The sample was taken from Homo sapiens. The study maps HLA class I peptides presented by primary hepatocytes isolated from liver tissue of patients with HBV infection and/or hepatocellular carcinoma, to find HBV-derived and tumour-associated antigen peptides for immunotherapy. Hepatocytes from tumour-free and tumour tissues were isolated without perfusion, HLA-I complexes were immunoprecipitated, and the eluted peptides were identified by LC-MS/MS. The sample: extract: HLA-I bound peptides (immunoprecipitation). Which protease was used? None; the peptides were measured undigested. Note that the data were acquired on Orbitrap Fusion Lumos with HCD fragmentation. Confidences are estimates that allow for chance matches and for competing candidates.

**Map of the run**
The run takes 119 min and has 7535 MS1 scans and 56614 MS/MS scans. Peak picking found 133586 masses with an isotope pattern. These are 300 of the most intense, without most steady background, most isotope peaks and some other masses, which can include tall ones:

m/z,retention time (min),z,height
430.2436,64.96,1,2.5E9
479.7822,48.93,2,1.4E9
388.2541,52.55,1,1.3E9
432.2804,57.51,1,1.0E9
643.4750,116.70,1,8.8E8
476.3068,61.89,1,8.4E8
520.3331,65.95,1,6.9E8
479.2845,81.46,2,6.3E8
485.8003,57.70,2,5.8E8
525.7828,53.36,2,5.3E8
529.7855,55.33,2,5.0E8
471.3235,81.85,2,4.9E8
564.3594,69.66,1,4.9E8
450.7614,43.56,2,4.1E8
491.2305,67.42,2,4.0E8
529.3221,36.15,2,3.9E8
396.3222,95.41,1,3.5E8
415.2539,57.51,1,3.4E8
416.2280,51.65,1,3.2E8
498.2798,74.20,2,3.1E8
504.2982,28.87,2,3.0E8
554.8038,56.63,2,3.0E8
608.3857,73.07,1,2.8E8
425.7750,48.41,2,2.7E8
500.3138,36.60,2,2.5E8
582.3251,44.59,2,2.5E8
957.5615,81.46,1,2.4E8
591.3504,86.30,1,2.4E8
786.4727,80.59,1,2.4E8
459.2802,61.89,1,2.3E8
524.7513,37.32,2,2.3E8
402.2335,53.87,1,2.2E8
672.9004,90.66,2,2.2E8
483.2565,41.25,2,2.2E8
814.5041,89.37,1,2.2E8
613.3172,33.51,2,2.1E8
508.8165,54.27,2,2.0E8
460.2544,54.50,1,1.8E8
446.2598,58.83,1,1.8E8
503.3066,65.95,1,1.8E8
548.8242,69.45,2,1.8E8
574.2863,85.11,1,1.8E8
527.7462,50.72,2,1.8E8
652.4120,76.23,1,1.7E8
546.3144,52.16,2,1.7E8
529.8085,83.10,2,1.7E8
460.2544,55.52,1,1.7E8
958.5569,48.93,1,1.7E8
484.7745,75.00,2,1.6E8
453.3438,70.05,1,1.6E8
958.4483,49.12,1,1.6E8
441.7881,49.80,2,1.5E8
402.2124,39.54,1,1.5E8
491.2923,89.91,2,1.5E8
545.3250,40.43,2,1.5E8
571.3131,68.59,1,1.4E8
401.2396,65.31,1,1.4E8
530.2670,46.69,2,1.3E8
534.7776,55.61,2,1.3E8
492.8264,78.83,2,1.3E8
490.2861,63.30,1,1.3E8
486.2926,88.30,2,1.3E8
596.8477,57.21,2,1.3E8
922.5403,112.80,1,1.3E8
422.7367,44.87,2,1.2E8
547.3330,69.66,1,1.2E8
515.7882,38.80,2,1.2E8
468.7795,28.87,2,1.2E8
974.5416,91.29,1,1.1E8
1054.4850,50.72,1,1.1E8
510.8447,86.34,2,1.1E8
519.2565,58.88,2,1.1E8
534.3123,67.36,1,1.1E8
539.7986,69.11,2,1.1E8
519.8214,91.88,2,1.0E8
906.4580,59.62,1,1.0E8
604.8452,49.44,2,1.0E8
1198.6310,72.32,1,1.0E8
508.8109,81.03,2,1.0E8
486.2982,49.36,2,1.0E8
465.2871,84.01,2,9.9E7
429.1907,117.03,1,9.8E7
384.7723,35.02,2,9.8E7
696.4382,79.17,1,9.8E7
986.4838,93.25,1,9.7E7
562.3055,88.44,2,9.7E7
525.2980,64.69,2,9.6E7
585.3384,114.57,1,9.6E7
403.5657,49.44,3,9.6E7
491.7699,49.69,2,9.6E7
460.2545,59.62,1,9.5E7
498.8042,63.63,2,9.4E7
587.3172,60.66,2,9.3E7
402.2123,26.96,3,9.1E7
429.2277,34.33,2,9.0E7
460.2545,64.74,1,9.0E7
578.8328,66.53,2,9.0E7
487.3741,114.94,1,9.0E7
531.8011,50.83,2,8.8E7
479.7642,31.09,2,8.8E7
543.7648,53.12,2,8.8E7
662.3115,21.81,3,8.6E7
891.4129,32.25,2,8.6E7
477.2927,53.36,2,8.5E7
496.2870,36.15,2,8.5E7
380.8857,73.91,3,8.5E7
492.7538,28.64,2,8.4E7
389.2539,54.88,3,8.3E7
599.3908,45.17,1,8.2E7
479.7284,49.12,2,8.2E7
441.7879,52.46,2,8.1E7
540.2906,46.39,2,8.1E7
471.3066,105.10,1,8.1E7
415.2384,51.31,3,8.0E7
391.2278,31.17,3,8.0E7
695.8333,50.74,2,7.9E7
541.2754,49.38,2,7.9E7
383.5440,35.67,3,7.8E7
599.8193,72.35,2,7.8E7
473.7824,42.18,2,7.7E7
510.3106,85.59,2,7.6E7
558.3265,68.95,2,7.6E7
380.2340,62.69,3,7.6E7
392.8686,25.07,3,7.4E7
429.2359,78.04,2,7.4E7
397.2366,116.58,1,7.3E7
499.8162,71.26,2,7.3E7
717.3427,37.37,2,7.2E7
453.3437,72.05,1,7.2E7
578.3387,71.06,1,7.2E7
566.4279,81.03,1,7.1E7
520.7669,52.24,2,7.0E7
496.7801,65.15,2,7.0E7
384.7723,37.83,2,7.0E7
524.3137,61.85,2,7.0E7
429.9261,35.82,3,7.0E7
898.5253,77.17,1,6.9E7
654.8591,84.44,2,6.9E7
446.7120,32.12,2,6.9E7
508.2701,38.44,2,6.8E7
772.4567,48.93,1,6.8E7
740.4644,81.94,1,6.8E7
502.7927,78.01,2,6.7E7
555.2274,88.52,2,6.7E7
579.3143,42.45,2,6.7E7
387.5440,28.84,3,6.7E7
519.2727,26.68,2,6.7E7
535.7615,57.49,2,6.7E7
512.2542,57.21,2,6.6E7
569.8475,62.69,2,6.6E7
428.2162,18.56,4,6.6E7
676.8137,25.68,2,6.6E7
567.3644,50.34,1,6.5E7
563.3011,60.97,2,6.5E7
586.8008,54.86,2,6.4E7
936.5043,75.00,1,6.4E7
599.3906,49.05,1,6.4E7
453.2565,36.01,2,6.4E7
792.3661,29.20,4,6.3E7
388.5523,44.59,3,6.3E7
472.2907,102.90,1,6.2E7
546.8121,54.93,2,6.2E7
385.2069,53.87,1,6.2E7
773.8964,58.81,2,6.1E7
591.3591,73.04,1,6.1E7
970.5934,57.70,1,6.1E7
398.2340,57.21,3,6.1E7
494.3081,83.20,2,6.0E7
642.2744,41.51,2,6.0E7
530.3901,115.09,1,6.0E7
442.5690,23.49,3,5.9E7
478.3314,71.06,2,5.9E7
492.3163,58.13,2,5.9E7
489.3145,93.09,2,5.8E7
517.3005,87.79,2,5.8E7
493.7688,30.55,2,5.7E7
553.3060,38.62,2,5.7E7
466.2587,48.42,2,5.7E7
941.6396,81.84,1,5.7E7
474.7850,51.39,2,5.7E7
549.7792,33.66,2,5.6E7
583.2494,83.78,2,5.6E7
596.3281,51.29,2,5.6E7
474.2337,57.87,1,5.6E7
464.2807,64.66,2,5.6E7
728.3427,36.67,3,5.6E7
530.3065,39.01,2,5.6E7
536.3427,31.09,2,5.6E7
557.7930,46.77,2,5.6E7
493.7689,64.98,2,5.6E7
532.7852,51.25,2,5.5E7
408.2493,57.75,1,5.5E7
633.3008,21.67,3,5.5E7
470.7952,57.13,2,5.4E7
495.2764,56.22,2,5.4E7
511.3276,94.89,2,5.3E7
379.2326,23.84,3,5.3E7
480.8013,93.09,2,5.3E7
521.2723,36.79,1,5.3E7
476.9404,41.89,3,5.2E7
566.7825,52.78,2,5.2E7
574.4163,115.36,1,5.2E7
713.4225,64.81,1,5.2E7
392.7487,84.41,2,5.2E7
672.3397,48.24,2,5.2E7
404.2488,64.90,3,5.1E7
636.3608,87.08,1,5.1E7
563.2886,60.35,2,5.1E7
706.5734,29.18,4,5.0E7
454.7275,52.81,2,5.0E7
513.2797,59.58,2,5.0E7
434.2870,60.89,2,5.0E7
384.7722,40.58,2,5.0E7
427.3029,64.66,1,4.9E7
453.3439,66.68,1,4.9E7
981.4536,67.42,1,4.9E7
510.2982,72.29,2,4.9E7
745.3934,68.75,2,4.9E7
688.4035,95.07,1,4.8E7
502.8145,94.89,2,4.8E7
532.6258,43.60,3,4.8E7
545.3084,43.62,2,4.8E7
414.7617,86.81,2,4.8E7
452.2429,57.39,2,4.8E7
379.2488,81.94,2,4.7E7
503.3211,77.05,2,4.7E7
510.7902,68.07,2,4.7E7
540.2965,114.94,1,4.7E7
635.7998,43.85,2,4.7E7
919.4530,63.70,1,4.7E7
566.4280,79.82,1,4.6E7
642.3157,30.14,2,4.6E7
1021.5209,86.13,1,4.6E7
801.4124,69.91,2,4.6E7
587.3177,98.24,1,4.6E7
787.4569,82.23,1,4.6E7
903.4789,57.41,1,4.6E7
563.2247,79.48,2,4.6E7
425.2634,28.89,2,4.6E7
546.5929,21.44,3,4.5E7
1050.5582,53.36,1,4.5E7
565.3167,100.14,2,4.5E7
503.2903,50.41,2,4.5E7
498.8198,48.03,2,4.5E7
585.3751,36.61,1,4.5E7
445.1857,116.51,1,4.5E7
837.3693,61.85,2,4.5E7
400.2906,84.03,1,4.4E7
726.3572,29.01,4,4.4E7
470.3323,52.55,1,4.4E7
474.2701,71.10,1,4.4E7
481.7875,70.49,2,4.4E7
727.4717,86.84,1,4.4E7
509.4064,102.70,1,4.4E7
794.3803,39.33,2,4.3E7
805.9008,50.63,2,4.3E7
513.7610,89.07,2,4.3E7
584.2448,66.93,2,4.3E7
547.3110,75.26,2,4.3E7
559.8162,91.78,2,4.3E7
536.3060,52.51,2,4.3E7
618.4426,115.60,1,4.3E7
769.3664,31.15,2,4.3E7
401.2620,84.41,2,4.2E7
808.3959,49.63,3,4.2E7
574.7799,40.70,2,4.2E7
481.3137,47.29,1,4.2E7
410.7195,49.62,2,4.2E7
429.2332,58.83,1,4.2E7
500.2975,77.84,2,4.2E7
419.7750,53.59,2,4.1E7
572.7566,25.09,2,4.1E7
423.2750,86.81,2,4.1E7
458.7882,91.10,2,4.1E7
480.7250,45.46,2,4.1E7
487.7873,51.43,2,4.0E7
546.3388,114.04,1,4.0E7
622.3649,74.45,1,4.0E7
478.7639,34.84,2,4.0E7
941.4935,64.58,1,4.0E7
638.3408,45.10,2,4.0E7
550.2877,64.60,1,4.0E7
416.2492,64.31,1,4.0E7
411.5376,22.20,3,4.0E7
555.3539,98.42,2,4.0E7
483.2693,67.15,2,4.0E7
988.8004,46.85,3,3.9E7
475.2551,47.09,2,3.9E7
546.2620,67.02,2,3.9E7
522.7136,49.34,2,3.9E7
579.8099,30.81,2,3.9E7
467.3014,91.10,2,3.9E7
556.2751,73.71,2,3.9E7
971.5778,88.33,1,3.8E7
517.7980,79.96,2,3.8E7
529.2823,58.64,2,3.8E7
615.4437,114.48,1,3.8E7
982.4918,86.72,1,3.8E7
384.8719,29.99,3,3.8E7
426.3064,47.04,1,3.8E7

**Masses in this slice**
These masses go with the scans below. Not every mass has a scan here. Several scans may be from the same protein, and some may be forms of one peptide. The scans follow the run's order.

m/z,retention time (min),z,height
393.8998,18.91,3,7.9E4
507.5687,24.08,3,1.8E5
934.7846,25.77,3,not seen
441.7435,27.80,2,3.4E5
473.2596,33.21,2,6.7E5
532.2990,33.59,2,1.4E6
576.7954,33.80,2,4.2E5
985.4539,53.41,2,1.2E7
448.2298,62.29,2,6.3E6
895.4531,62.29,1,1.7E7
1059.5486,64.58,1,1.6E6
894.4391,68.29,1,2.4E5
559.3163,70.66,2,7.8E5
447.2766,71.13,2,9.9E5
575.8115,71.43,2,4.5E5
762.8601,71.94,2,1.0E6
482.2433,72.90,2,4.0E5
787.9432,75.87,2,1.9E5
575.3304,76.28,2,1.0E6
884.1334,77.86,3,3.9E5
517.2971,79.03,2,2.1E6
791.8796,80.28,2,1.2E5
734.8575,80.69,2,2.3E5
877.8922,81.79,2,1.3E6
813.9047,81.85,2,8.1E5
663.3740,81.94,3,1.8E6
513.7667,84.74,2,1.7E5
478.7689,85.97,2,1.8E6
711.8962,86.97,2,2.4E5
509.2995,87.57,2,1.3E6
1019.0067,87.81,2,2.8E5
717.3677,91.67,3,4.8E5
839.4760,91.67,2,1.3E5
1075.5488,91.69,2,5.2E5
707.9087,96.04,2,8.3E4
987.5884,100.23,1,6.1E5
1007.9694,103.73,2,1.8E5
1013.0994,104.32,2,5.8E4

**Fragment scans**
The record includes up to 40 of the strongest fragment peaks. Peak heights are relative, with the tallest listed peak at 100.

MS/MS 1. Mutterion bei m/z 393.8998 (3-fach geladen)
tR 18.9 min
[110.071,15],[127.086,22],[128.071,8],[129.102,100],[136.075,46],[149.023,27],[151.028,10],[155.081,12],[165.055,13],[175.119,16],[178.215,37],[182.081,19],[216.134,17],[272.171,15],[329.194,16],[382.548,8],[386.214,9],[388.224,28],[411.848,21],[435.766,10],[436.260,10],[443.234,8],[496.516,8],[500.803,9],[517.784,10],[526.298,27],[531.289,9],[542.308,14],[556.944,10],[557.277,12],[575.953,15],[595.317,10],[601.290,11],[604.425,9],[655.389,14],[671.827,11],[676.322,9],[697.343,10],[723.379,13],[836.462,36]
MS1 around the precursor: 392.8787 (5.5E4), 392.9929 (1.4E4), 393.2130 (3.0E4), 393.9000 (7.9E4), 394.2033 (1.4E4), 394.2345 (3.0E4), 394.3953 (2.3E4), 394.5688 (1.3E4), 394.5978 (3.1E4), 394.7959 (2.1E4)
Interpreted peaks:
136.08,imm. Y
182.08,y1
216.13,b2
388.22,precursor-NH3 3+
435.77,b7 2+
517.78,y8-NH3 2+
526.30,y8 2+
542.31,int(QREK)
595.32,y4
723.38,y5
836.46,y6
Assignment: KSKIQREKY, 99%
From: Anoctamin-6 (ANO6, Q4KMQ2)

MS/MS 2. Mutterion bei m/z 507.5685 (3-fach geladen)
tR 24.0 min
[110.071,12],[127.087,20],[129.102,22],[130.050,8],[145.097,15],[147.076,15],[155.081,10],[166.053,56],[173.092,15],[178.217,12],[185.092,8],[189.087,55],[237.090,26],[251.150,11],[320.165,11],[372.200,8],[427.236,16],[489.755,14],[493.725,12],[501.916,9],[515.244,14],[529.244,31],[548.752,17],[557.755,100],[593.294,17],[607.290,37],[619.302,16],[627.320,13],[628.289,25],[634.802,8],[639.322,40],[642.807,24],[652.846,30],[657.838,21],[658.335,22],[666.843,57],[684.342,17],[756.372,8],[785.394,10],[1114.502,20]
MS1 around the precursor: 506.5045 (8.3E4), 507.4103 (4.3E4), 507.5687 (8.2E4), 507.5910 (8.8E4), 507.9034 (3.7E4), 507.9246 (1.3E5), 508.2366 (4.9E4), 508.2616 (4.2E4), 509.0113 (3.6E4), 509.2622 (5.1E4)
Interpreted peaks:
110.07,imm. H
166.05,y1
173.09,y2-CH4SO
237.09,y2
251.15,b2
493.73,b9 2+
529.24,b10 2+
548.75,b11-H2O 2+
557.76,b11 2+
607.29,b12 2+
642.81,b13 2+
1114.50,b11
Assignment: HIHTHDTSGAGVAAM(ox), 99%
From: Pyruvate carboxylase, mitochondrial (PC, P11498)

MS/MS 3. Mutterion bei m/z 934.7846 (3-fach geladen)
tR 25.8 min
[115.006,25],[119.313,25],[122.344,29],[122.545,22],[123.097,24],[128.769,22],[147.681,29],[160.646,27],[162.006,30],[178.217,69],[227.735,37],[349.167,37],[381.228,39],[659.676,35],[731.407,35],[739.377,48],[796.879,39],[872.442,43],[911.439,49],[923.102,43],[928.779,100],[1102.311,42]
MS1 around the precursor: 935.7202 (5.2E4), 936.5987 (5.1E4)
Interpreted peaks: -
Assignment: no peptide assigned

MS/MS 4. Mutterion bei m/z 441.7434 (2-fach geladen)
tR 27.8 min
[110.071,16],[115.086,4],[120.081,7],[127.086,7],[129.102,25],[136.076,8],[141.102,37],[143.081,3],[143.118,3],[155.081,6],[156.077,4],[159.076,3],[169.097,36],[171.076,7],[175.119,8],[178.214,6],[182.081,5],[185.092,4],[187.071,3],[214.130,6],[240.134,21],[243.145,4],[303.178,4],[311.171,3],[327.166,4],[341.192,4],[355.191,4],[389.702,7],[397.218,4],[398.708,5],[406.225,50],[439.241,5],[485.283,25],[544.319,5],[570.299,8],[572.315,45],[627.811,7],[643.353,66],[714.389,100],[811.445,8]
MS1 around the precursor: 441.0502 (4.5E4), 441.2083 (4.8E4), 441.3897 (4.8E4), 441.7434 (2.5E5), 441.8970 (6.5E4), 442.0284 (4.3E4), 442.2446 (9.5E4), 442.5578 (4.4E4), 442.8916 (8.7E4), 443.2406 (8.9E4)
Interpreted peaks:
115.09,int(AA-CO)
141.10,a2
143.08,int(AA)
159.08,int(AS)
169.10,b2
175.12,y1
185.09,int(SP)
240.13,b3
243.15,y4 2+
311.17,b4
327.17,int(PAAS)
397.22,y8-H2O 2+
406.23,y8 2+
485.28,y4
572.32,y5
643.35,y6
714.39,y7
811.45,y8
Assignment: APAASPNVR, 95%
From: Pyruvate carboxylase, mitochondrial (PC, P11498)

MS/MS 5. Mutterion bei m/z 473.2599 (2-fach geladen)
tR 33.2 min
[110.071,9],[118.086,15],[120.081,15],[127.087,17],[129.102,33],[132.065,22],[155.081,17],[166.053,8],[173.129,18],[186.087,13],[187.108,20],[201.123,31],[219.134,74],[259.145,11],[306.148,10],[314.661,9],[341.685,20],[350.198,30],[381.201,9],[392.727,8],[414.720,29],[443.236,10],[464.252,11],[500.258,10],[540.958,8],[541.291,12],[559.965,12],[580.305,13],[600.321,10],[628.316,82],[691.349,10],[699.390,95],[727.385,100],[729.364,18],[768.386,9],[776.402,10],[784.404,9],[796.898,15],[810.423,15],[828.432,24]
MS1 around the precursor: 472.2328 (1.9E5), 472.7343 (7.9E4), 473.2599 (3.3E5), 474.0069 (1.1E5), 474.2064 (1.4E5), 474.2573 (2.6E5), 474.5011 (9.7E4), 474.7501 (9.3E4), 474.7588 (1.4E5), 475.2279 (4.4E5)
Interpreted peaks:
118.09,y1
186.09,b2
201.12,y2-H2O
219.13,y2
306.15,b6-NH3 2+
314.66,b6 2+
414.72,b8 2+
443.24,b4
464.25,precursor-H2O 2+
500.26,b5
600.32,a6
628.32,b6
699.39,a7
727.39,b7
810.42,b8-H2O
828.43,b8
Assignment: GQRTGQVTV, 99%
From: Protein Shroom1 (SHROOM1, Q2M3G4)

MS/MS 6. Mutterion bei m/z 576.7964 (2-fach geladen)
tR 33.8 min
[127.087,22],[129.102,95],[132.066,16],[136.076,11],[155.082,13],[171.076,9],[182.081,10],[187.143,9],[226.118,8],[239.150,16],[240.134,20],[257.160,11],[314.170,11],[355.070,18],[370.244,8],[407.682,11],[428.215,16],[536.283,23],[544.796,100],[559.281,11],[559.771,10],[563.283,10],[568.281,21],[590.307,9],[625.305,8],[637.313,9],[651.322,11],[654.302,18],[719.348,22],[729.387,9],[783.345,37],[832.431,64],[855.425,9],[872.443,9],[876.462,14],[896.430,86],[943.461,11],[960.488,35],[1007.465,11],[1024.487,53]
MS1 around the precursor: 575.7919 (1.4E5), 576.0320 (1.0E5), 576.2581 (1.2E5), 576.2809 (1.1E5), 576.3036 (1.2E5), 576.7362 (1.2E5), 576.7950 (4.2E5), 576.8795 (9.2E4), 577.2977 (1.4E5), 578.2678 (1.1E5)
Interpreted peaks:
239.15,b2-H2O
240.13,b2-NH3
257.16,b2
370.24,b3
428.22,int(IENA)
544.80,precursor-CH4SO 2+
568.28,precursor-NH3 2+
590.31,y5-CH4SO
654.30,y5
719.35,y6-CH4SO
783.35,y6
832.43,y7-CH4SO
896.43,y7
960.49,y8-CH4SO
1007.47,y8-NH3
1024.49,y8
Assignment: KQIENARM(ox)F, 99%
From: C-1-tetrahydrofolate synthase, cytoplasmic (MTHFD1, P11586)

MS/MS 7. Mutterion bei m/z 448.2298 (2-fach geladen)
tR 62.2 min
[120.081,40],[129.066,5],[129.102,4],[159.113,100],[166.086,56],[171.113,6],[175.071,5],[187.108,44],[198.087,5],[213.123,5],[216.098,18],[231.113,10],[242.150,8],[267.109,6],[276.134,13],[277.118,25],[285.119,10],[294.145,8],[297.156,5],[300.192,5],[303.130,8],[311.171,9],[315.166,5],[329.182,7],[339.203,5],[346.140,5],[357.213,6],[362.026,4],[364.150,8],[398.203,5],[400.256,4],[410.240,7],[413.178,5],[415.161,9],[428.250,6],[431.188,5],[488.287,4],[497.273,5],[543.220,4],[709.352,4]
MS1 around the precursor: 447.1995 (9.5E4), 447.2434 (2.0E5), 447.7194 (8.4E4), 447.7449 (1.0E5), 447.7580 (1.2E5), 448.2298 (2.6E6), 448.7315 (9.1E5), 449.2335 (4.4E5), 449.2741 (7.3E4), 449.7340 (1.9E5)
Interpreted peaks:
120.08,imm. F
129.07,int(GA)
159.11,a2
166.09,y1
171.11,int(IG)
175.07,int(SS)
187.11,b2
198.09,int(SQ-H2O)
216.10,int(SQ)
242.15,int(IGA)
276.13,y2-H2O
277.12,y2-NH3
285.12,int(SSQ-H2O)
294.15,y2
300.19,b3
303.13,int(SSQ)
329.18,int(IGAS)
339.20,b4-H2O
357.21,b4
364.15,y3-NH3
400.26,a5
410.24,b5-H2O
428.25,b5
497.27,b6-H2O
709.35,y7
Assignment: SVIGASSQF, 99%
From: Phosducin-like protein (PDCL, Q13371)

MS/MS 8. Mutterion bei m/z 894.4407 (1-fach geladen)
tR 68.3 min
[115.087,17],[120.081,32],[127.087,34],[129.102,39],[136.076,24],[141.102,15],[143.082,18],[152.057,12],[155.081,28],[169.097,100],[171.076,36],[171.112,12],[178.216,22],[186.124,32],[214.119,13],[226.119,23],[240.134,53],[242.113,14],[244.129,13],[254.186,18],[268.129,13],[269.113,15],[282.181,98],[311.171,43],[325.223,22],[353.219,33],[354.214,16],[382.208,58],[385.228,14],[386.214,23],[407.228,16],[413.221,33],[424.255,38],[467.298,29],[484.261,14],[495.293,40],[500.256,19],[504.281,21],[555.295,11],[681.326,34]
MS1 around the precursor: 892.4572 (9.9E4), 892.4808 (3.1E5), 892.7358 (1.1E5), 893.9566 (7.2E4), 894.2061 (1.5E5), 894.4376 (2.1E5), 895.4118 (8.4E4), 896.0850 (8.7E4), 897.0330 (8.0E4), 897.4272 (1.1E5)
Interpreted peaks:
115.09,a2
136.08,imm. Y
143.08,b2
186.12,a3
214.12,b3
240.13,int(AAP)
269.11,y2
282.18,int(PAI)
311.17,b4
353.22,int(APAI)
354.21,a5
382.21,b5
413.22,int(PAIM)
467.30,a6
495.29,b6
500.26,int(PAIMS)
681.33,y6
Assignment: AAAPAIMSY, 99%
From: Formin-binding protein 4 (FNBP4, Q8N3X1)

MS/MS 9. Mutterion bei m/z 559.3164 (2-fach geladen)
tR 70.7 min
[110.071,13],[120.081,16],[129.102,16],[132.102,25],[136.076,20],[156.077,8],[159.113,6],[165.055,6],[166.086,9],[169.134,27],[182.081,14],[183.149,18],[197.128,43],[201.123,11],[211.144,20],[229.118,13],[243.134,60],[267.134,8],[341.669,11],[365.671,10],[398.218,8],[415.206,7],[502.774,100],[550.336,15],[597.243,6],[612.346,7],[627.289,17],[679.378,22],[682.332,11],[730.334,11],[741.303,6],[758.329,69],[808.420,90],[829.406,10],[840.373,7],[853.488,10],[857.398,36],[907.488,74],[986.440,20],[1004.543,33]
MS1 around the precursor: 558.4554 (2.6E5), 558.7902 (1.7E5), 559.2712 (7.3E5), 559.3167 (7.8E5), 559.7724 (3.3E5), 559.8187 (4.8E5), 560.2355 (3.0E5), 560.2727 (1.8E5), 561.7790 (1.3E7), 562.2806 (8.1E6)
Interpreted peaks:
136.08,imm. Y
169.13,int(PV-CO)
182.08,y1
183.15,a2
197.13,int(PV)
201.12,int(VE-CO)
211.14,b2
229.12,int(VE)
243.13,int(EL)
502.77,y8 2+
550.34,y4
679.38,y5
808.42,y6
907.49,y7
1004.54,y8
Assignment: LPVEELRVY, 99%
From: Protein Shroom1 (SHROOM1, Q2M3G4)
Likely also present: FLHDNMVEI (2+), giving y1 132.10, b3 398.22, b5 627.29, b6 758.33, b7 857.40, b8 986.44

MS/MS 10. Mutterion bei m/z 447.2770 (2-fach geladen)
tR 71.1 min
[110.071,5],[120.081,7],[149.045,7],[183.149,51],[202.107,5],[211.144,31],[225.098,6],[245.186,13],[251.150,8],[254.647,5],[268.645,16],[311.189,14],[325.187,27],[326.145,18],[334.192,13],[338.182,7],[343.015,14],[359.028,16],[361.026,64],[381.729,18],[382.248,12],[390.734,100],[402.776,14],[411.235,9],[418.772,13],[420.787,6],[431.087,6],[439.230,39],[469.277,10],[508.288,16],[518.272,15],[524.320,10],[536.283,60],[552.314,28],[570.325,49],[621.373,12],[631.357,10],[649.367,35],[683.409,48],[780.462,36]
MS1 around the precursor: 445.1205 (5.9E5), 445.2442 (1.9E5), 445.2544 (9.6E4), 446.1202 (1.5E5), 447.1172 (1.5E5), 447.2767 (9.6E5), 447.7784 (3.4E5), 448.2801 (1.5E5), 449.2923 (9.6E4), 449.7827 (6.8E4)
Interpreted peaks:
110.07,imm. H
183.15,a2
211.14,b2
225.10,int(SH)
245.19,y2
251.15,int(HI)
325.19,b6 2+
326.15,int(TSH)
338.18,int(SHI)
381.73,b7 2+
382.25,y3
390.73,y7 2+
439.23,int(LTSH)
469.28,y4
536.28,int(PLTSH)
552.31,y5-H2O
570.33,y5
621.37,a6
631.36,b6-H2O
649.37,b6
683.41,y6
780.46,y7
Assignment: LPLTSHIL, 99%
From: Sorting nexin-8 (SNX8, Q9Y5X2)

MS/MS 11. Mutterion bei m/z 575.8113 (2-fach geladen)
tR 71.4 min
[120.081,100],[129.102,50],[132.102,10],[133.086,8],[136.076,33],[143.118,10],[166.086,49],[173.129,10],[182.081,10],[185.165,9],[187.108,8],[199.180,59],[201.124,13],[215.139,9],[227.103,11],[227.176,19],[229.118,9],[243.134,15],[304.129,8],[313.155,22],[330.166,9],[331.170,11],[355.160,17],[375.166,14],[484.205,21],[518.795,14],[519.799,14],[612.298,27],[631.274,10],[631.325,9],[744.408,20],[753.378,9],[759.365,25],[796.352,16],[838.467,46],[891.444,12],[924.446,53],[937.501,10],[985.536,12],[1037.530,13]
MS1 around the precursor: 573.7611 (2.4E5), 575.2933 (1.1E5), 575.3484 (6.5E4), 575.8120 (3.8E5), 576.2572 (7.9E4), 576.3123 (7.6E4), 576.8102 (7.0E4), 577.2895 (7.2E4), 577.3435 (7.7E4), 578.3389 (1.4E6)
Interpreted peaks:
120.08,imm. F
166.09,y1
199.18,a2
227.10,int(PE)
227.18,b2
313.16,y2
355.16,int(PEQ)
484.21,int(PEQE)
631.27,int(PEQEF)
796.35,y6
838.47,b7
924.45,y7
985.54,b8
1037.53,y8
Assignment: IIKPEQEFF, 99%
From: Anoctamin-6 (ANO6, Q4KMQ2)

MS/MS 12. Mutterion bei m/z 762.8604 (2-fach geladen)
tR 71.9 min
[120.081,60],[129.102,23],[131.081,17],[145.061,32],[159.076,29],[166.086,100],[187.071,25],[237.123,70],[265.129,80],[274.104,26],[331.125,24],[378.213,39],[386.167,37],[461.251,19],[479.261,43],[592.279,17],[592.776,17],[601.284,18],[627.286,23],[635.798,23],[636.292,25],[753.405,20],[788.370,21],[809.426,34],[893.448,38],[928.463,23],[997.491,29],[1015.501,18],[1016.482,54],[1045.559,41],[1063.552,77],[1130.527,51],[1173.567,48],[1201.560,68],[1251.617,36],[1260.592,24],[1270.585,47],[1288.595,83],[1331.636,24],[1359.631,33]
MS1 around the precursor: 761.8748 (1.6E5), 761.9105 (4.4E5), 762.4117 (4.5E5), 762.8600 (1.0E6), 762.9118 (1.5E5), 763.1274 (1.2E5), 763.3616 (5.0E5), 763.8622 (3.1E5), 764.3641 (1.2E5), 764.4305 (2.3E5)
Interpreted peaks:
120.08,imm. F
131.08,int(AS-CO)
145.06,b2
159.08,int(AS)
166.09,y1
187.07,int(GE)
237.12,y2
274.10,b3
331.13,b4
592.28,b12-H2O 2+
592.78,b12-NH3 2+
601.28,b12 2+
635.80,b13-H2O 2+
636.29,b13-NH3 2+
788.37,b8
893.45,y8
1016.48,b10
1063.55,y10
1130.53,b11
1173.57,a12
1201.56,b12
1251.62,y12
1260.59,a13
1270.59,b13-H2O
1288.60,b13
1331.64,a14
1359.63,b14
Assignment: SGEGMGIRLDNASAF, 99%
From: Pyruvate carboxylase, mitochondrial (PC, P11498)

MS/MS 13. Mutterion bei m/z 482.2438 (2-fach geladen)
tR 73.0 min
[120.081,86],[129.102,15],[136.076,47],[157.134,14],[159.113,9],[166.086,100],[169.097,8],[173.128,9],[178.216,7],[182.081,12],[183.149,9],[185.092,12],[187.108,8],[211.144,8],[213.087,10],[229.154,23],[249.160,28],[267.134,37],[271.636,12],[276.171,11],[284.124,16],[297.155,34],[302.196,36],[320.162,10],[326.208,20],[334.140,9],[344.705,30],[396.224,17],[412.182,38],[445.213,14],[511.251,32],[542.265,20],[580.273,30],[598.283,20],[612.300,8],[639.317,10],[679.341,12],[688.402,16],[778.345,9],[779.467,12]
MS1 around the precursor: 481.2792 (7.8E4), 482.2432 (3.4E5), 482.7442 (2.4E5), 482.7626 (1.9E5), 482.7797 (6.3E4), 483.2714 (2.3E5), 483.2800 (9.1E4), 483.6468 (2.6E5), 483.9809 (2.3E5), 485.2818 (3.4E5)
Interpreted peaks:
120.08,imm. F
159.11,int(VS-CO)
166.09,y1
169.10,int(PA)
185.09,a2
187.11,int(VS)
213.09,b2
267.13,y2
284.12,b3
297.16,int(PAQ)
396.22,int(PAQV)
412.18,b4
511.25,b5
580.27,b6-H2O
598.28,b6
679.34,b7-H2O
Assignment: DPAQVSVTF, 99%
From: Zinc finger protein 805 (ZNF805, Q5CZA5)

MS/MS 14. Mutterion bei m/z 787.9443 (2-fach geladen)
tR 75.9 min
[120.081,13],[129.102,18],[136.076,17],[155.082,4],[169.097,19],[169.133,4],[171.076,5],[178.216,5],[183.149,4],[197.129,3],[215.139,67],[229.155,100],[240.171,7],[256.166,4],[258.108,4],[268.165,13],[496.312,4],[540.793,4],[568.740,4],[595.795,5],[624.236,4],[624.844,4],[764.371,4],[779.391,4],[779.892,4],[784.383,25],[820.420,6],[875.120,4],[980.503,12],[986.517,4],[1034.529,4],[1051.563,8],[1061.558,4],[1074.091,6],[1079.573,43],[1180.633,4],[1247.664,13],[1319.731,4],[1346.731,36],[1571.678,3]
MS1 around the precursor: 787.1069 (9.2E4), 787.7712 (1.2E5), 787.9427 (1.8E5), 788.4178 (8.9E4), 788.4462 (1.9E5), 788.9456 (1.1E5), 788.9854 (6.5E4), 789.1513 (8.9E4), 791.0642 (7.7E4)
Interpreted peaks:
169.10,int(PA)
169.13,int(PV-CO)
197.13,int(PV)
229.16,y2
268.17,int(VPA)
496.31,y5
784.38,b8
980.50,b10
1061.56,b11-H2O
1079.57,b11
1247.66,b13
1346.73,b14
Assignment: KASPSPTDPVVPAVPI, 90%
From: Pyruvate carboxylase, mitochondrial (PC, P11498)

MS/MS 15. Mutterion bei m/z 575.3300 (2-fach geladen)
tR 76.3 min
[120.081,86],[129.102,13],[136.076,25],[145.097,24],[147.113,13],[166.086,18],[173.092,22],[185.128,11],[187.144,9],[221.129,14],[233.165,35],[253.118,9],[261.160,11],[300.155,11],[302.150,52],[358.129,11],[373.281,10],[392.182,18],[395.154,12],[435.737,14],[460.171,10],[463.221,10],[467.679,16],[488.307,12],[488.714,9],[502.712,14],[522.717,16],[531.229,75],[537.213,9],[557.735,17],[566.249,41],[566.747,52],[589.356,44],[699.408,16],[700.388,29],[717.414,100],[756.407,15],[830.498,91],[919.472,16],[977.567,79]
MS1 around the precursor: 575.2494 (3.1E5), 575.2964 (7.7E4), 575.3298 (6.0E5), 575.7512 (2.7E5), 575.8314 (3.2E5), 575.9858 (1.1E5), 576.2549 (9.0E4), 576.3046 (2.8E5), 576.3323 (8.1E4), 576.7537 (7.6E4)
Interpreted peaks:
120.08,imm. F
129.10,y1-H2O
145.10,a2
147.11,y1
173.09,b2
233.17,int(FL-CO)
261.16,int(FL)
302.15,b3-H2O
373.28,y3
488.31,y4
589.36,y5
699.41,y6-H2O
700.39,y6-NH3
717.41,y6
830.50,y7
977.57,y8
Assignment: ATFLQTDLLK, 99%
From: Zinc finger ZZ-type and EF-hand domain-containing protein 1 (ZZEF1, O43149)

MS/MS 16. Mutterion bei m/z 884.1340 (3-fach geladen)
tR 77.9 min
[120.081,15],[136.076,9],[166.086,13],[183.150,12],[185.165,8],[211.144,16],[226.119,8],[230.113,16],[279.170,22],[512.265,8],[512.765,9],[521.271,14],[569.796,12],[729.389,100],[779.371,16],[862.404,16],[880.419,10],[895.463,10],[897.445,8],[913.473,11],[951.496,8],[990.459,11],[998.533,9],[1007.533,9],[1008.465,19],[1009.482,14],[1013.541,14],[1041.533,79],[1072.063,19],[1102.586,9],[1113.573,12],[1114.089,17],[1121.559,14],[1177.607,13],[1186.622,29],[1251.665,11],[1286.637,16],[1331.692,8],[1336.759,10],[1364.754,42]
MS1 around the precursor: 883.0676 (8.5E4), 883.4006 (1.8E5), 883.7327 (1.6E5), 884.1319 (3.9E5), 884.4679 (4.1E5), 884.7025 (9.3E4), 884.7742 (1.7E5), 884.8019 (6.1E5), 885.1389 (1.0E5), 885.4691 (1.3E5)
Interpreted peaks:
120.08,imm. F
166.09,y1
183.15,int(PL-CO)
185.17,a2
211.14,int(PL)
226.12,int(QP)
230.11,int(TQ)
279.17,y2
512.27,b10-H2O 2+
512.77,b10-H2O 2+ 13C
521.27,b10 2+
569.80,b11 2+
729.39,b7
895.46,b9-H2O
913.47,b9
998.53,b19-H2O 2+
1007.53,b19 2+
1013.54,a10
1041.53,b10
1072.06,b20 2+
1113.57,b21-H2O 2+
1121.56,b11-NH3
1177.61,b22-H2O 2+
1186.62,b22 2+
1251.67,b12
1286.64,y11
1336.76,a13
1364.75,b13
Assignment: VLTRSGDPSQPLLPQHSSLETQLF, 90%
From: Band 3 anion transport protein (SLC4A1, P02730)

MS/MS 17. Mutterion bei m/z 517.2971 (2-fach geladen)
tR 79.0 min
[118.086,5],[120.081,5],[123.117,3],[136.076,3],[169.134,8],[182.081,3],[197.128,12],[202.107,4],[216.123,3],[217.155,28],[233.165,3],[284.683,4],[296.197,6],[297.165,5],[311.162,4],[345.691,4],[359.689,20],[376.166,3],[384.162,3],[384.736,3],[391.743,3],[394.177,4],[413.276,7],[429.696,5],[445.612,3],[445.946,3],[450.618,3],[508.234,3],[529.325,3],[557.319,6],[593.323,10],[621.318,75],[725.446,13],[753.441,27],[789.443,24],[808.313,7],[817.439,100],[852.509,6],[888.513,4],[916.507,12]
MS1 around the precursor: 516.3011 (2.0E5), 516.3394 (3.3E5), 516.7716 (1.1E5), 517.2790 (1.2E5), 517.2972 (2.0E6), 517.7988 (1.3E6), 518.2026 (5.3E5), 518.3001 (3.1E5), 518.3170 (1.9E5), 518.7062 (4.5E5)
Interpreted peaks:
118.09,y1
120.08,imm. F
169.13,int(PV-CO)
197.13,int(PV)
217.16,y2
296.20,int(PVV)
311.16,b5 2+
359.69,b6 2+
413.28,y4
508.23,b4
557.32,b5-CH4SO
593.32,a5
621.32,b5
753.44,b7-CH4SO
789.44,a7
817.44,b7
852.51,b8-CH4SO
888.51,a8
916.51,b8
Assignment: RM(ox)FGIPVVV, 99%
From: C-1-tetrahydrofolate synthase, cytoplasmic (MTHFD1, P11586)

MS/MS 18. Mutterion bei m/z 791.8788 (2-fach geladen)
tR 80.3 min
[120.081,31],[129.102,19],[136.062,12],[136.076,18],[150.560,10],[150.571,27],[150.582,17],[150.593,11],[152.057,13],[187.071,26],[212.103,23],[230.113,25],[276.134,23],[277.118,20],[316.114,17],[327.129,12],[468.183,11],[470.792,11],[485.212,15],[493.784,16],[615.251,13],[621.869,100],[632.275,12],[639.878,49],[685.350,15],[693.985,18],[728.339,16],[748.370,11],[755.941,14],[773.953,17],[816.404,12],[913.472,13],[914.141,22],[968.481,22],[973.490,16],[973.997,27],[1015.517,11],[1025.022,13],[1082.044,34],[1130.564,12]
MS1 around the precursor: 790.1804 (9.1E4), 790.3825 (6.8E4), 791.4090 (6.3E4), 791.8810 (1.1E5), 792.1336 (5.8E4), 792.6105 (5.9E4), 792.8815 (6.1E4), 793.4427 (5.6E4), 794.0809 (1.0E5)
Interpreted peaks:
120.08,imm. F
276.13,y2-H2O
277.12,y2-NH3
468.18,b4-NH3
485.21,b4
615.25,b5-NH3
632.28,b5
728.34,b6-NH3
816.40,b7
Assignment: NNQQFLAGTVDTQF, 60%
From: Pyruvate carboxylase, mitochondrial (PC, P11498), if the peptide is right

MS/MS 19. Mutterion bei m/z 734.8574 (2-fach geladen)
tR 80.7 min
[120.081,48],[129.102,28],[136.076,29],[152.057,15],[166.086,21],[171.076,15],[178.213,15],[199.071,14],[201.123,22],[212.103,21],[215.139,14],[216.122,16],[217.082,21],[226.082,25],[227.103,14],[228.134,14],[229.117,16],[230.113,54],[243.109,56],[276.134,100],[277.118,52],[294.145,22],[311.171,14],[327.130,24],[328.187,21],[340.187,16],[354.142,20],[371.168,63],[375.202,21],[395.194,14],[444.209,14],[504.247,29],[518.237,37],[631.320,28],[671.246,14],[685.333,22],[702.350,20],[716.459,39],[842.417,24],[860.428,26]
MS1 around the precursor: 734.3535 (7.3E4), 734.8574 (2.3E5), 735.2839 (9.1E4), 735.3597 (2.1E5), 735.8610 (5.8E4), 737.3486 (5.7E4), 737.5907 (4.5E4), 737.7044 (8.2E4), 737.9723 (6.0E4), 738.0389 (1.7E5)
Interpreted peaks:
120.08,imm. F
166.09,y1
199.07,int(DT-H2O)
201.12,int(TV)
212.10,int(TQ-H2O)
217.08,int(DT)
226.08,b2-NH3
230.11,int(TQ)
243.11,b2
276.13,y2-H2O
277.12,y2-NH3
294.15,y2
354.14,b3-NH3
371.17,b3
395.19,y3
444.21,int(VDTQ)
518.24,b4
631.32,b5
685.33,b6-NH3
702.35,b6
842.42,b8-H2O
860.43,b8
Assignment: NQQFLAGTVDTQF, 99%
From: Pyruvate carboxylase, mitochondrial (PC, P11498)

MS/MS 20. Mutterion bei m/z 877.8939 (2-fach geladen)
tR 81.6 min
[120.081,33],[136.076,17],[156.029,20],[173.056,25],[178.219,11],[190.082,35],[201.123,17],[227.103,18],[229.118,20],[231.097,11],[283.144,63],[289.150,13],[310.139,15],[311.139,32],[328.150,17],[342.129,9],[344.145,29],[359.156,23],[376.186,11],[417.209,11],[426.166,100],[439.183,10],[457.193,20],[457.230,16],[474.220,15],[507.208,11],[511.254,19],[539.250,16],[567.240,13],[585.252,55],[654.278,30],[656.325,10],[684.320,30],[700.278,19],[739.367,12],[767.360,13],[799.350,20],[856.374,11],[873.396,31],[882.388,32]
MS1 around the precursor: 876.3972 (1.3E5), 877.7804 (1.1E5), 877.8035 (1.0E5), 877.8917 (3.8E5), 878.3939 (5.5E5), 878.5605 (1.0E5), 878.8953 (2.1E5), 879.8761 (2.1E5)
Interpreted peaks:
120.08,imm. F
136.08,imm. Y
173.06,y2-NH3
190.08,y2
201.12,int(DI-CO)
227.10,int(PE)
229.12,int(DI)
231.10,int(ET)
283.14,a2
289.15,y3
310.14,int(PET-H2O)
311.14,b2
328.15,int(PET)
342.13,int(DPE)
344.15,int(DID)
359.16,int(TEQ)
417.21,y4
426.17,b3
457.19,int(PETE)
457.23,int(DIDL)
507.21,int(YDID)
511.25,a4
539.25,b4
585.25,int(PETEQ)
654.28,b5
684.32,int(PETEQV)
739.37,a6
767.36,b6
856.37,y8-NH3
873.40,y8
882.39,b7
Assignment: FYDIDLDPETEQVNG, 99%
From: C-1-tetrahydrofolate synthase, cytoplasmic (MTHFD1, P11586)

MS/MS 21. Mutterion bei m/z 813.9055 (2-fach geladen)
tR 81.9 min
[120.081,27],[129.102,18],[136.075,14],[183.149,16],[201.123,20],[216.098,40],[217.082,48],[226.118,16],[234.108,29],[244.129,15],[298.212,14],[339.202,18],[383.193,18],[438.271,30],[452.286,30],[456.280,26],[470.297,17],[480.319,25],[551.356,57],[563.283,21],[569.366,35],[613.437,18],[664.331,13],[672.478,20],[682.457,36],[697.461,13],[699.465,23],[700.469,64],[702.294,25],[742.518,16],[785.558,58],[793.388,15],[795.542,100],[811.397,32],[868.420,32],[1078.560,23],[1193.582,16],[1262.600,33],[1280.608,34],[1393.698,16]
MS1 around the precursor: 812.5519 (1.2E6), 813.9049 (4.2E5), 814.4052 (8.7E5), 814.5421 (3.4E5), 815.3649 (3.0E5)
Interpreted peaks:
120.08,imm. F
216.10,y2-H2O
217.08,y2-NH3
226.12,b2-H2O
234.11,y2
244.13,b2
383.19,int(GPLD)
563.28,b5
664.33,b6
793.39,b7-H2O
811.40,b7
868.42,b8
1078.56,b10
1193.58,b11
1262.60,b12-H2O
1280.61,b12
1393.70,b13
Assignment: KDFTATFGPLDSLNT, 99%
From: Pyruvate carboxylase, mitochondrial (PC, P11498)

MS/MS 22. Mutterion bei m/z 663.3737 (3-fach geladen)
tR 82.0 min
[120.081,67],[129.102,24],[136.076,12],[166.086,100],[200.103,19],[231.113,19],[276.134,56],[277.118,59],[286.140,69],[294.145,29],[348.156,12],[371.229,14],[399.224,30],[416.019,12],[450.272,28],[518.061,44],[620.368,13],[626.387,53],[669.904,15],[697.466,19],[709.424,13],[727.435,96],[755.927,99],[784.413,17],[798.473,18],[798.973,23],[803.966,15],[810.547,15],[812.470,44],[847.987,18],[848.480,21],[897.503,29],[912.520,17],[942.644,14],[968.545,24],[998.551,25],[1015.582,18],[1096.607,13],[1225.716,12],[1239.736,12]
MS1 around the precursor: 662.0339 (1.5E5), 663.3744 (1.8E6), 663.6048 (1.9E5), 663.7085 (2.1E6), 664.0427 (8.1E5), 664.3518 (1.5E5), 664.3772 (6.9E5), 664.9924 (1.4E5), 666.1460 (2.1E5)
Interpreted peaks:
120.08,imm. F
166.09,y1
200.10,int(AQ)
276.13,y2-H2O
277.12,y2-NH3
286.14,b3
294.15,y2
348.16,y3-NH3
371.23,a4
399.22,b4
620.37,b12 2+
626.39,b6
669.90,b13 2+
709.42,b7-H2O
727.44,b7
755.93,b15 2+
812.47,b16 2+
847.99,b17 2+
998.55,b10
1239.74,b12
Assignment: GDLIKVTPSSKIVGDLAQF, 99%
From: Pyruvate carboxylase, mitochondrial (PC, P11498)

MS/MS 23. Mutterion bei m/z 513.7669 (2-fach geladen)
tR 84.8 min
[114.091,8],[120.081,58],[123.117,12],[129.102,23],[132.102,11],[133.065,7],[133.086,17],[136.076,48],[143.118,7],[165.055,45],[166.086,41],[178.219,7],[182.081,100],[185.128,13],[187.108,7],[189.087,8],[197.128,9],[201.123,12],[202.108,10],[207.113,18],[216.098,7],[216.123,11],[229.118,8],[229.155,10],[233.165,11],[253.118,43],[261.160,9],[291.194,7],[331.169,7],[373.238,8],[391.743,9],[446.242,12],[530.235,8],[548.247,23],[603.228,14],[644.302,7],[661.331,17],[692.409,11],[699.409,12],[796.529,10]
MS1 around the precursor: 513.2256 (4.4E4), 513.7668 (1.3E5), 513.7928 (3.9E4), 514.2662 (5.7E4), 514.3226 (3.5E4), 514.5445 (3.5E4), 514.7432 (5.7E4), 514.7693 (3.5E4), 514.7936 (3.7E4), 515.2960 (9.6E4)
Interpreted peaks:
120.08,imm. F
136.08,imm. Y
182.08,y1
185.13,int(LA)
216.10,b2
233.17,int(FI-CO)
253.12,y2
261.16,int(FI)
446.24,int(ANFI)
530.24,b5-H2O
548.25,b5
644.30,b6-NH3
661.33,b6
Assignment: SQANFILAY, 99%
From: F-box/WD repeat-containing protein 4 (FBXW4, P57775)

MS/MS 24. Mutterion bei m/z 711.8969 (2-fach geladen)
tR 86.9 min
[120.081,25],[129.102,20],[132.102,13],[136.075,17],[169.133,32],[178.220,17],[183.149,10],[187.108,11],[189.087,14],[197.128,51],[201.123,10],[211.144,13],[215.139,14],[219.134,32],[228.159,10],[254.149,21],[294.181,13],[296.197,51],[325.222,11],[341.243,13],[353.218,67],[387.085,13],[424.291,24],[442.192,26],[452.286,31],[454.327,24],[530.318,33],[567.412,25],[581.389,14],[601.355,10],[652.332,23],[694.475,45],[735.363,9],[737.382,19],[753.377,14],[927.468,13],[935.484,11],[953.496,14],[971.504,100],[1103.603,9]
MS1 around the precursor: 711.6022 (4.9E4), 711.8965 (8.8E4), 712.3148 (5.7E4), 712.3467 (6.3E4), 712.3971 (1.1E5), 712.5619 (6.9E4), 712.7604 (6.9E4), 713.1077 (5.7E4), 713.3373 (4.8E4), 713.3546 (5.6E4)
Interpreted peaks:
129.10,a2
132.10,y1
201.12,y2-H2O
219.13,y2
254.15,b3
296.20,int(VPV)
325.22,a4
353.22,b4
424.29,a5
442.19,int(PGTDA)
452.29,b5
530.32,y5
601.36,y6
953.50,y10-H2O
971.50,y10
1103.60,b12
Assignment: GVPVVPGTDAPITSL, 99%
From: Pyruvate carboxylase, mitochondrial (PC, P11498)

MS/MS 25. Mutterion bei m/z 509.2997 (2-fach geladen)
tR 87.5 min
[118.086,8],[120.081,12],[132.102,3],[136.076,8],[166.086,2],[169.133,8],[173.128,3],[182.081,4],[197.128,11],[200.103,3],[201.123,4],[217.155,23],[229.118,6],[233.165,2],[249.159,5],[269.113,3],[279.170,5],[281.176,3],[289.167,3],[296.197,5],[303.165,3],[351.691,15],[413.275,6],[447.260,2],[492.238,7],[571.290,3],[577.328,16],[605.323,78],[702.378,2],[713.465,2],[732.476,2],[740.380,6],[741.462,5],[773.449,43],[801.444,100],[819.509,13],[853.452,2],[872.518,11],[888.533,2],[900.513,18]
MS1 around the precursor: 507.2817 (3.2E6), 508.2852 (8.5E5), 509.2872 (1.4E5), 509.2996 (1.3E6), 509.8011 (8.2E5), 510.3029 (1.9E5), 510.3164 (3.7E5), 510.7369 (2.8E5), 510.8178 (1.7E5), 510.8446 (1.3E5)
Against scan 17, this peptide measures about 15.99 Da lighter. The peaks in common include that scan's y1, y2 and y4. Shifted by that mass, divided by the ion's charge: scan 17's b4 to 492.24, b5 to 605.32, b5 2+ to 303.17, b6 2+ to 351.69, b7 to 801.44.
Interpreted peaks:
118.09,y1
120.08,imm. F
169.13,int(PV-CO)
197.13,int(PV)
217.16,y2
296.20,int(PVV)
303.17,b5 2+
351.69,b6 2+
413.28,y4
492.24,b4
577.33,a5
605.32,b5
702.38,b6
773.45,a7
801.44,b7
872.52,a8
900.51,b8
Assignment: RMFGIPVVV, 99%
From: C-1-tetrahydrofolate synthase, cytoplasmic (MTHFD1, P11586)

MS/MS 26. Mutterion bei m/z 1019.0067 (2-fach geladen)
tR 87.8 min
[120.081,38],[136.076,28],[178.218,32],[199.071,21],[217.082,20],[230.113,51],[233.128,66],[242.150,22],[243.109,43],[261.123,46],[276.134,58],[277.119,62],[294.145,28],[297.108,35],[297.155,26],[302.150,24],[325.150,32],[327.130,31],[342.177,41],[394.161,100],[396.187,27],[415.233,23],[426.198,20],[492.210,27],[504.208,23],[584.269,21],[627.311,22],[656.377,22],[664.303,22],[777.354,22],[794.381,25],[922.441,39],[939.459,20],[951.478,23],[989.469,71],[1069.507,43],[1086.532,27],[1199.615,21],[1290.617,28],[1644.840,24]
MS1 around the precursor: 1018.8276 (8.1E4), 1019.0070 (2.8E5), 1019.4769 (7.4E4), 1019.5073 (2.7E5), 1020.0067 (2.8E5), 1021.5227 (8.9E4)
Against scan 19, the neutral mass is about 568.30 Da heavier. The peaks in common include scan 19's y2. Moved by the same mass: scan 19's b3 to 939.46 (b8 here), b4 to 1086.53 (b9 here), b5 to 1199.62 (b10 here).
Interpreted peaks:
120.08,imm. F
230.11,int(AGT)
242.15,int(LAG)
243.11,b2
276.13,y2-H2O
277.12,y2-NH3
294.15,y2
325.15,b3-NH3
342.18,b3
492.21,y4-H2O
794.38,b7-NH3
922.44,b8-NH3
939.46,b8
951.48,y9
1069.51,b9-NH3
1086.53,b9
1199.62,b10
Assignment: QNVLNNQQFLAGTVDTQF, 90%
From: Pyruvate carboxylase, mitochondrial (PC, P11498)

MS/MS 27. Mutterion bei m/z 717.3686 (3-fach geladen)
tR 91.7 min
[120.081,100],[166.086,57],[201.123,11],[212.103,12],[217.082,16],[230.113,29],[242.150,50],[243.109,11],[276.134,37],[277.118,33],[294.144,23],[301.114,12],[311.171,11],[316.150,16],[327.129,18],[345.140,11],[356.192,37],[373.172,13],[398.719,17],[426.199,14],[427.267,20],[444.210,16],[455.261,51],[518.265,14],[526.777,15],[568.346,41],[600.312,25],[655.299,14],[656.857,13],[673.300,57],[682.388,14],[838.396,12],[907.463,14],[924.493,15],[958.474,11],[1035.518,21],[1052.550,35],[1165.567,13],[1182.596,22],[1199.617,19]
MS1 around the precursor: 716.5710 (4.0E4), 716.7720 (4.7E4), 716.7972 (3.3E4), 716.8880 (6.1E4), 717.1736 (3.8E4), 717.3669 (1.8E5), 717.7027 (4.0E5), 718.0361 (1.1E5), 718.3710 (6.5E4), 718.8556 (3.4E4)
Relative to scan 26, the neutral mass is about 113.09 Da heavier. The peaks in common include that scan's y2. Shifted by that mass: that scan's b2 to 356.19 (b3 here), b3 to 455.26 (b4 here), b8 to 1052.55 (b9 here), b9 to 1199.62 (b10 here).
Interpreted peaks:
120.08,imm. F
166.09,y1
201.12,int(TV)
212.10,int(TQ-H2O)
217.08,int(DT)
230.11,int(TQ)
242.15,b2
243.11,int(QN)
276.13,y2-H2O
277.12,y2-NH3
294.14,y2
316.15,int(TVD)
327.13,int(DTQ-H2O)
345.14,int(DTQ)
356.19,b3
373.17,int(GTVD)
427.27,a4
444.21,int(VDTQ)
455.26,b4
568.35,b5
682.39,b6
838.40,y8
907.46,b8-NH3
924.49,b8
1035.52,b9-NH3
1052.55,b9
1182.60,b10-NH3
1199.62,b10
Assignment: LQNVLNNQQFLAGTVDTQF, 99%
From: Pyruvate carboxylase, mitochondrial (PC, P11498)

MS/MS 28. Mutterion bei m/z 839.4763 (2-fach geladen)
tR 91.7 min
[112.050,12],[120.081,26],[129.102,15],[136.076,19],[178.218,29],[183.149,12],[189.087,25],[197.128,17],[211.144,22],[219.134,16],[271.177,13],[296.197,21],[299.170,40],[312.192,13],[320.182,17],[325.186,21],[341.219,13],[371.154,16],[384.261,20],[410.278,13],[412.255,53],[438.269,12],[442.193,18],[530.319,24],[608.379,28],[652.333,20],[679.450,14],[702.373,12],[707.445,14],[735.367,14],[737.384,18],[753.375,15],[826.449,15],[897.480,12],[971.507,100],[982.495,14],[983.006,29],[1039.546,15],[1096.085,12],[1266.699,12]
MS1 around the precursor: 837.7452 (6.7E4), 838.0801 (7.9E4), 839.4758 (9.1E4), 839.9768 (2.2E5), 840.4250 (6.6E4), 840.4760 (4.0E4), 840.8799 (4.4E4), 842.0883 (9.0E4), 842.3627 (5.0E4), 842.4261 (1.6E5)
Relative to scan 24, the neutral mass is about 255.16 Da heavier. The peaks in common include that scan's y2, y5 and y10. Moved by the same mass: that scan's b4 to 608.38 (b7 here), b5 to 707.45 (b8 here).
Interpreted peaks:
219.13,y2
296.20,int(VPV)
299.17,int(AAGV)
312.19,int(PIT)
320.18,y3
325.19,int(AGVP)
371.15,int(PGTD)
384.26,a5
412.26,b5
442.19,int(PGTDA)
530.32,y5
608.38,b7
679.45,a8
707.45,b8
971.51,y10
1266.70,y13
Assignment: IAAGVPVVPGTDAPITSL, 90%
From: Pyruvate carboxylase, mitochondrial (PC, P11498)

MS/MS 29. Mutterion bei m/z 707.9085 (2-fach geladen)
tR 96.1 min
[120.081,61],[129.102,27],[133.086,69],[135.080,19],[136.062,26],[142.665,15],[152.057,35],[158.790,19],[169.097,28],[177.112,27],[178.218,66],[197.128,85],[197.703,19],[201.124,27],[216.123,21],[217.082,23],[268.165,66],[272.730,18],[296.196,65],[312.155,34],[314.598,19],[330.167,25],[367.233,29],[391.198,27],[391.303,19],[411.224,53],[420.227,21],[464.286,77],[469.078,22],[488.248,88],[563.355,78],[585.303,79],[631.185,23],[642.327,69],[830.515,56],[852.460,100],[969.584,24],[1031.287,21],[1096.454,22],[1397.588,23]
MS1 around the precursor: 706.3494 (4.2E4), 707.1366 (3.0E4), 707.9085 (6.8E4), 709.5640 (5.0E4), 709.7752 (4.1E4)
Interpreted peaks:
120.08,imm. F
169.10,int(PA)
197.13,b2
268.17,int(VPA)
296.20,b3
367.23,int(VVPA)
391.20,y4
420.23,int(PPPAG)
464.29,b5
488.25,y5
563.36,b6
585.30,y6
642.33,y7
830.52,b9
852.46,y9
Assignment: PVVPAVPIGPPPAGF, 99%
From: Pyruvate carboxylase, mitochondrial (PC, P11498)

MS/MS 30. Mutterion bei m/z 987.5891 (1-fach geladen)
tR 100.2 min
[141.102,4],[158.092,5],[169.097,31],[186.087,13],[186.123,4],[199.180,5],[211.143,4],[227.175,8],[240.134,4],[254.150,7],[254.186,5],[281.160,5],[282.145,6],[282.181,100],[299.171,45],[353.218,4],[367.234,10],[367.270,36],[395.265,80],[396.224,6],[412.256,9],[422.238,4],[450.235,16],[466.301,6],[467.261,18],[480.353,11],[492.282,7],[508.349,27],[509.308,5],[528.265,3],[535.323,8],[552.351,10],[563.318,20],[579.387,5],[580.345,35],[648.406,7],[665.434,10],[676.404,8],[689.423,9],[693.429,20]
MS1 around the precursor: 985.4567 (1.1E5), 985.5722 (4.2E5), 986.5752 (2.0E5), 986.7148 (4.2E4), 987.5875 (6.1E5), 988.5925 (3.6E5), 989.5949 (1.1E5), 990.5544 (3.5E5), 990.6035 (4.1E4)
Interpreted peaks:
158.09,a2
186.09,b2
282.18,int(ALP)
299.17,b3
353.22,int(ALPA)
395.27,int(LPAL)
396.22,b4
450.24,b5-NH3
467.26,b5
508.35,int(PALLI)
552.35,a6
563.32,b6-NH3
580.35,b6
665.43,a7
676.40,b7-NH3
689.42,y6
693.43,b7
Assignment: NALPALLIY, 99%
From: Phosducin-like protein (PDCL, Q13371)

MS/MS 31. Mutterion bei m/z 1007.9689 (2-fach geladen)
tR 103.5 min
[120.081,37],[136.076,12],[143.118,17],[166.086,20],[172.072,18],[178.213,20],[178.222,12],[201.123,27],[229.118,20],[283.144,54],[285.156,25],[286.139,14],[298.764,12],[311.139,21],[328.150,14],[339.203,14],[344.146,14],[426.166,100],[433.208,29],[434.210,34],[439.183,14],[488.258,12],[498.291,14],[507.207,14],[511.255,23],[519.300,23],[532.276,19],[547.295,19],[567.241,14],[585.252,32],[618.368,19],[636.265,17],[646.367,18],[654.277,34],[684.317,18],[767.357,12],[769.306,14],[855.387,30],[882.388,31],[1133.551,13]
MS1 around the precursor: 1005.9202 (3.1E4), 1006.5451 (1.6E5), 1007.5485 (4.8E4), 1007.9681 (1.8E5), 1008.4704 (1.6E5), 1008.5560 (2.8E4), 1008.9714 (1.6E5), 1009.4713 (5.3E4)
Relative to scan 20, the neutral mass is about 260.15 Da heavier. Shared peaks include scan 20's b2, b3, b5, b6 and b7. Shifted by that mass: scan 20's y8 to 1133.55 (y10 here).
Interpreted peaks:
120.08,imm. F
136.08,imm. Y
166.09,y1
172.07,int(NG)
201.12,int(DI-CO)
229.12,int(DI)
283.14,a2
285.16,int(NGL)
311.14,b2
328.15,int(PET)
344.15,int(DID)
426.17,b3
433.21,y4-NH3
507.21,int(YDID)
532.28,y5-NH3
585.25,int(PETEQ)
636.27,b5-H2O
654.28,b5
684.32,int(PETEQV)
767.36,b6
882.39,b7
1133.55,y10
Assignment: FYDIDLDPETEQVNGLF, 90%
From: C-1-tetrahydrofolate synthase, cytoplasmic (MTHFD1, P11586)

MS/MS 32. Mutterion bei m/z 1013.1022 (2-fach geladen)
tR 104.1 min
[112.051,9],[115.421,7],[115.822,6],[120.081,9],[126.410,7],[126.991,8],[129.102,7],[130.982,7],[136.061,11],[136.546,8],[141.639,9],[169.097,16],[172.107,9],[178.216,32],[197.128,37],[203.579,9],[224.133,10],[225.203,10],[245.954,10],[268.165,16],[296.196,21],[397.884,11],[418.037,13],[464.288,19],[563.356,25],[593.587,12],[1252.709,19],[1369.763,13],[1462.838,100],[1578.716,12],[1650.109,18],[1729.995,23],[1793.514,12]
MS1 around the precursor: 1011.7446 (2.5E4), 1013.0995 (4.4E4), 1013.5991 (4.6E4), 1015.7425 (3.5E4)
Relative to scan 29, this peptide measures about 610.39 Da heavier. The peaks in common include that scan's b2, b3, b5 and b6. Shifted by that mass: scan 29's y7 to 1252.71 (y12 here), y9 to 1462.84 (y14 here).
Interpreted peaks:
120.08,imm. F
169.10,int(PA)
197.13,b2
268.17,int(VPA)
296.20,b3
464.29,b5
563.36,b6
1252.71,y12
1462.84,y14
1730.00,y17
Assignment: PVVPAVPIGPPPAGFRDILL, 90%
From: Pyruvate carboxylase, mitochondrial (PC, P11498)

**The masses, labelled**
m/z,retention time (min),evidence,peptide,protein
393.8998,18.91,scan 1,KSKIQREKY,ANO6
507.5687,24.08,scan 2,HIHTHDTSGAGVAAM(ox),PC
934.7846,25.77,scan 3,unassigned,-
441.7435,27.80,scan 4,APAASPNVR,PC
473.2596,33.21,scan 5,GQRTGQVTV,SHROOM1
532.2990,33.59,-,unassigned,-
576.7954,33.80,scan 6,KQIENARM(ox)F,MTHFD1
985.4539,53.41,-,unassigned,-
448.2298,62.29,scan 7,SVIGASSQF,PDCL
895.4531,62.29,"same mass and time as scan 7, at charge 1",SVIGASSQF,PDCL
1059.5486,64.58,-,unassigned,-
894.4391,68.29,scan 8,AAAPAIMSY,FNBP4
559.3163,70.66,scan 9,LPVEELRVY,SHROOM1
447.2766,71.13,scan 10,LPLTSHIL,SNX8
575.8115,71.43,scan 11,IIKPEQEFF,ANO6
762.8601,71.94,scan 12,SGEGMGIRLDNASAF,PC
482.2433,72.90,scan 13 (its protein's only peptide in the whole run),DPAQVSVTF,ZNF805 (rests on one peptide)
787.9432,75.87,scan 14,KASPSPTDPVVPAVPI,PC
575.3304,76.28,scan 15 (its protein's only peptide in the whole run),ATFLQTDLLK,ZZEF1 (rests on one peptide)
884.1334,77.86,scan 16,VLTRSGDPSQPLLPQHSSLETQLF,SLC4A1
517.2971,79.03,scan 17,RM(ox)FGIPVVV,MTHFD1
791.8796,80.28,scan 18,NNQQFLAGTVDTQF (uncertain),"PC, if the peptide is right"
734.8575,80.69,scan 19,NQQFLAGTVDTQF,PC
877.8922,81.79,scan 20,FYDIDLDPETEQVNG,MTHFD1
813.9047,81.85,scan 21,KDFTATFGPLDSLNT,PC
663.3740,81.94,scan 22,GDLIKVTPSSKIVGDLAQF,PC
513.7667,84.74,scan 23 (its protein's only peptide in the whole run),SQANFILAY,FBXW4 (rests on one peptide)
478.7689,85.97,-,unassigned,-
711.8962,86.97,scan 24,GVPVVPGTDAPITSL,PC
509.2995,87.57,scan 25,RMFGIPVVV,MTHFD1
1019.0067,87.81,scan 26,QNVLNNQQFLAGTVDTQF,PC
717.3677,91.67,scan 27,LQNVLNNQQFLAGTVDTQF,PC
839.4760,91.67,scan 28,IAAGVPVVPGTDAPITSL,PC
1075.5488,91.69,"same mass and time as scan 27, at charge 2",LQNVLNNQQFLAGTVDTQF,PC
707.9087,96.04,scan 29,PVVPAVPIGPPPAGF,PC
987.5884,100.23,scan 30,NALPALLIY,PDCL
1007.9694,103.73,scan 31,FYDIDLDPETEQVNGLF,MTHFD1
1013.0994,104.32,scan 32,PVVPAVPIGPPPAGFRDILL,PC

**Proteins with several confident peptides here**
- Scans 1 and 11: 2 peptides of Anoctamin-6 (ANO6, Q4KMQ2). These scans cover residues 174-182 and 864-872 of its 910 residues.
- Scans 2, 4, 12, 14, 19, 21, 22, 24, 26, 27, 28, 29 and 32: 13 peptides of Pyruvate carboxylase, mitochondrial (PC, P11498). These scans cover residues 22-30, 160-177, 399-413, 462-480, 519-546, 769-783, 902-920 and 1021-1035 of its 1178 residues. Scan 18 may belong here too.
- Scans 5 and 9: 2 peptides of Protein Shroom1 (SHROOM1, Q2M3G4). These scans cover residues 427-435 and 781-789 of its 852 residues.
- Scans 6, 17, 20, 25 and 31: 4 peptides of C-1-tetrahydrofolate synthase, cytoplasmic (MTHFD1, P11586). These scans cover residues 740-754 and 919-935 of its 935 residues.
- Scans 7 and 30: 2 peptides of Phosducin-like protein (PDCL, Q13371). These scans cover residues 220-228 and 231-239 of its 301 residues.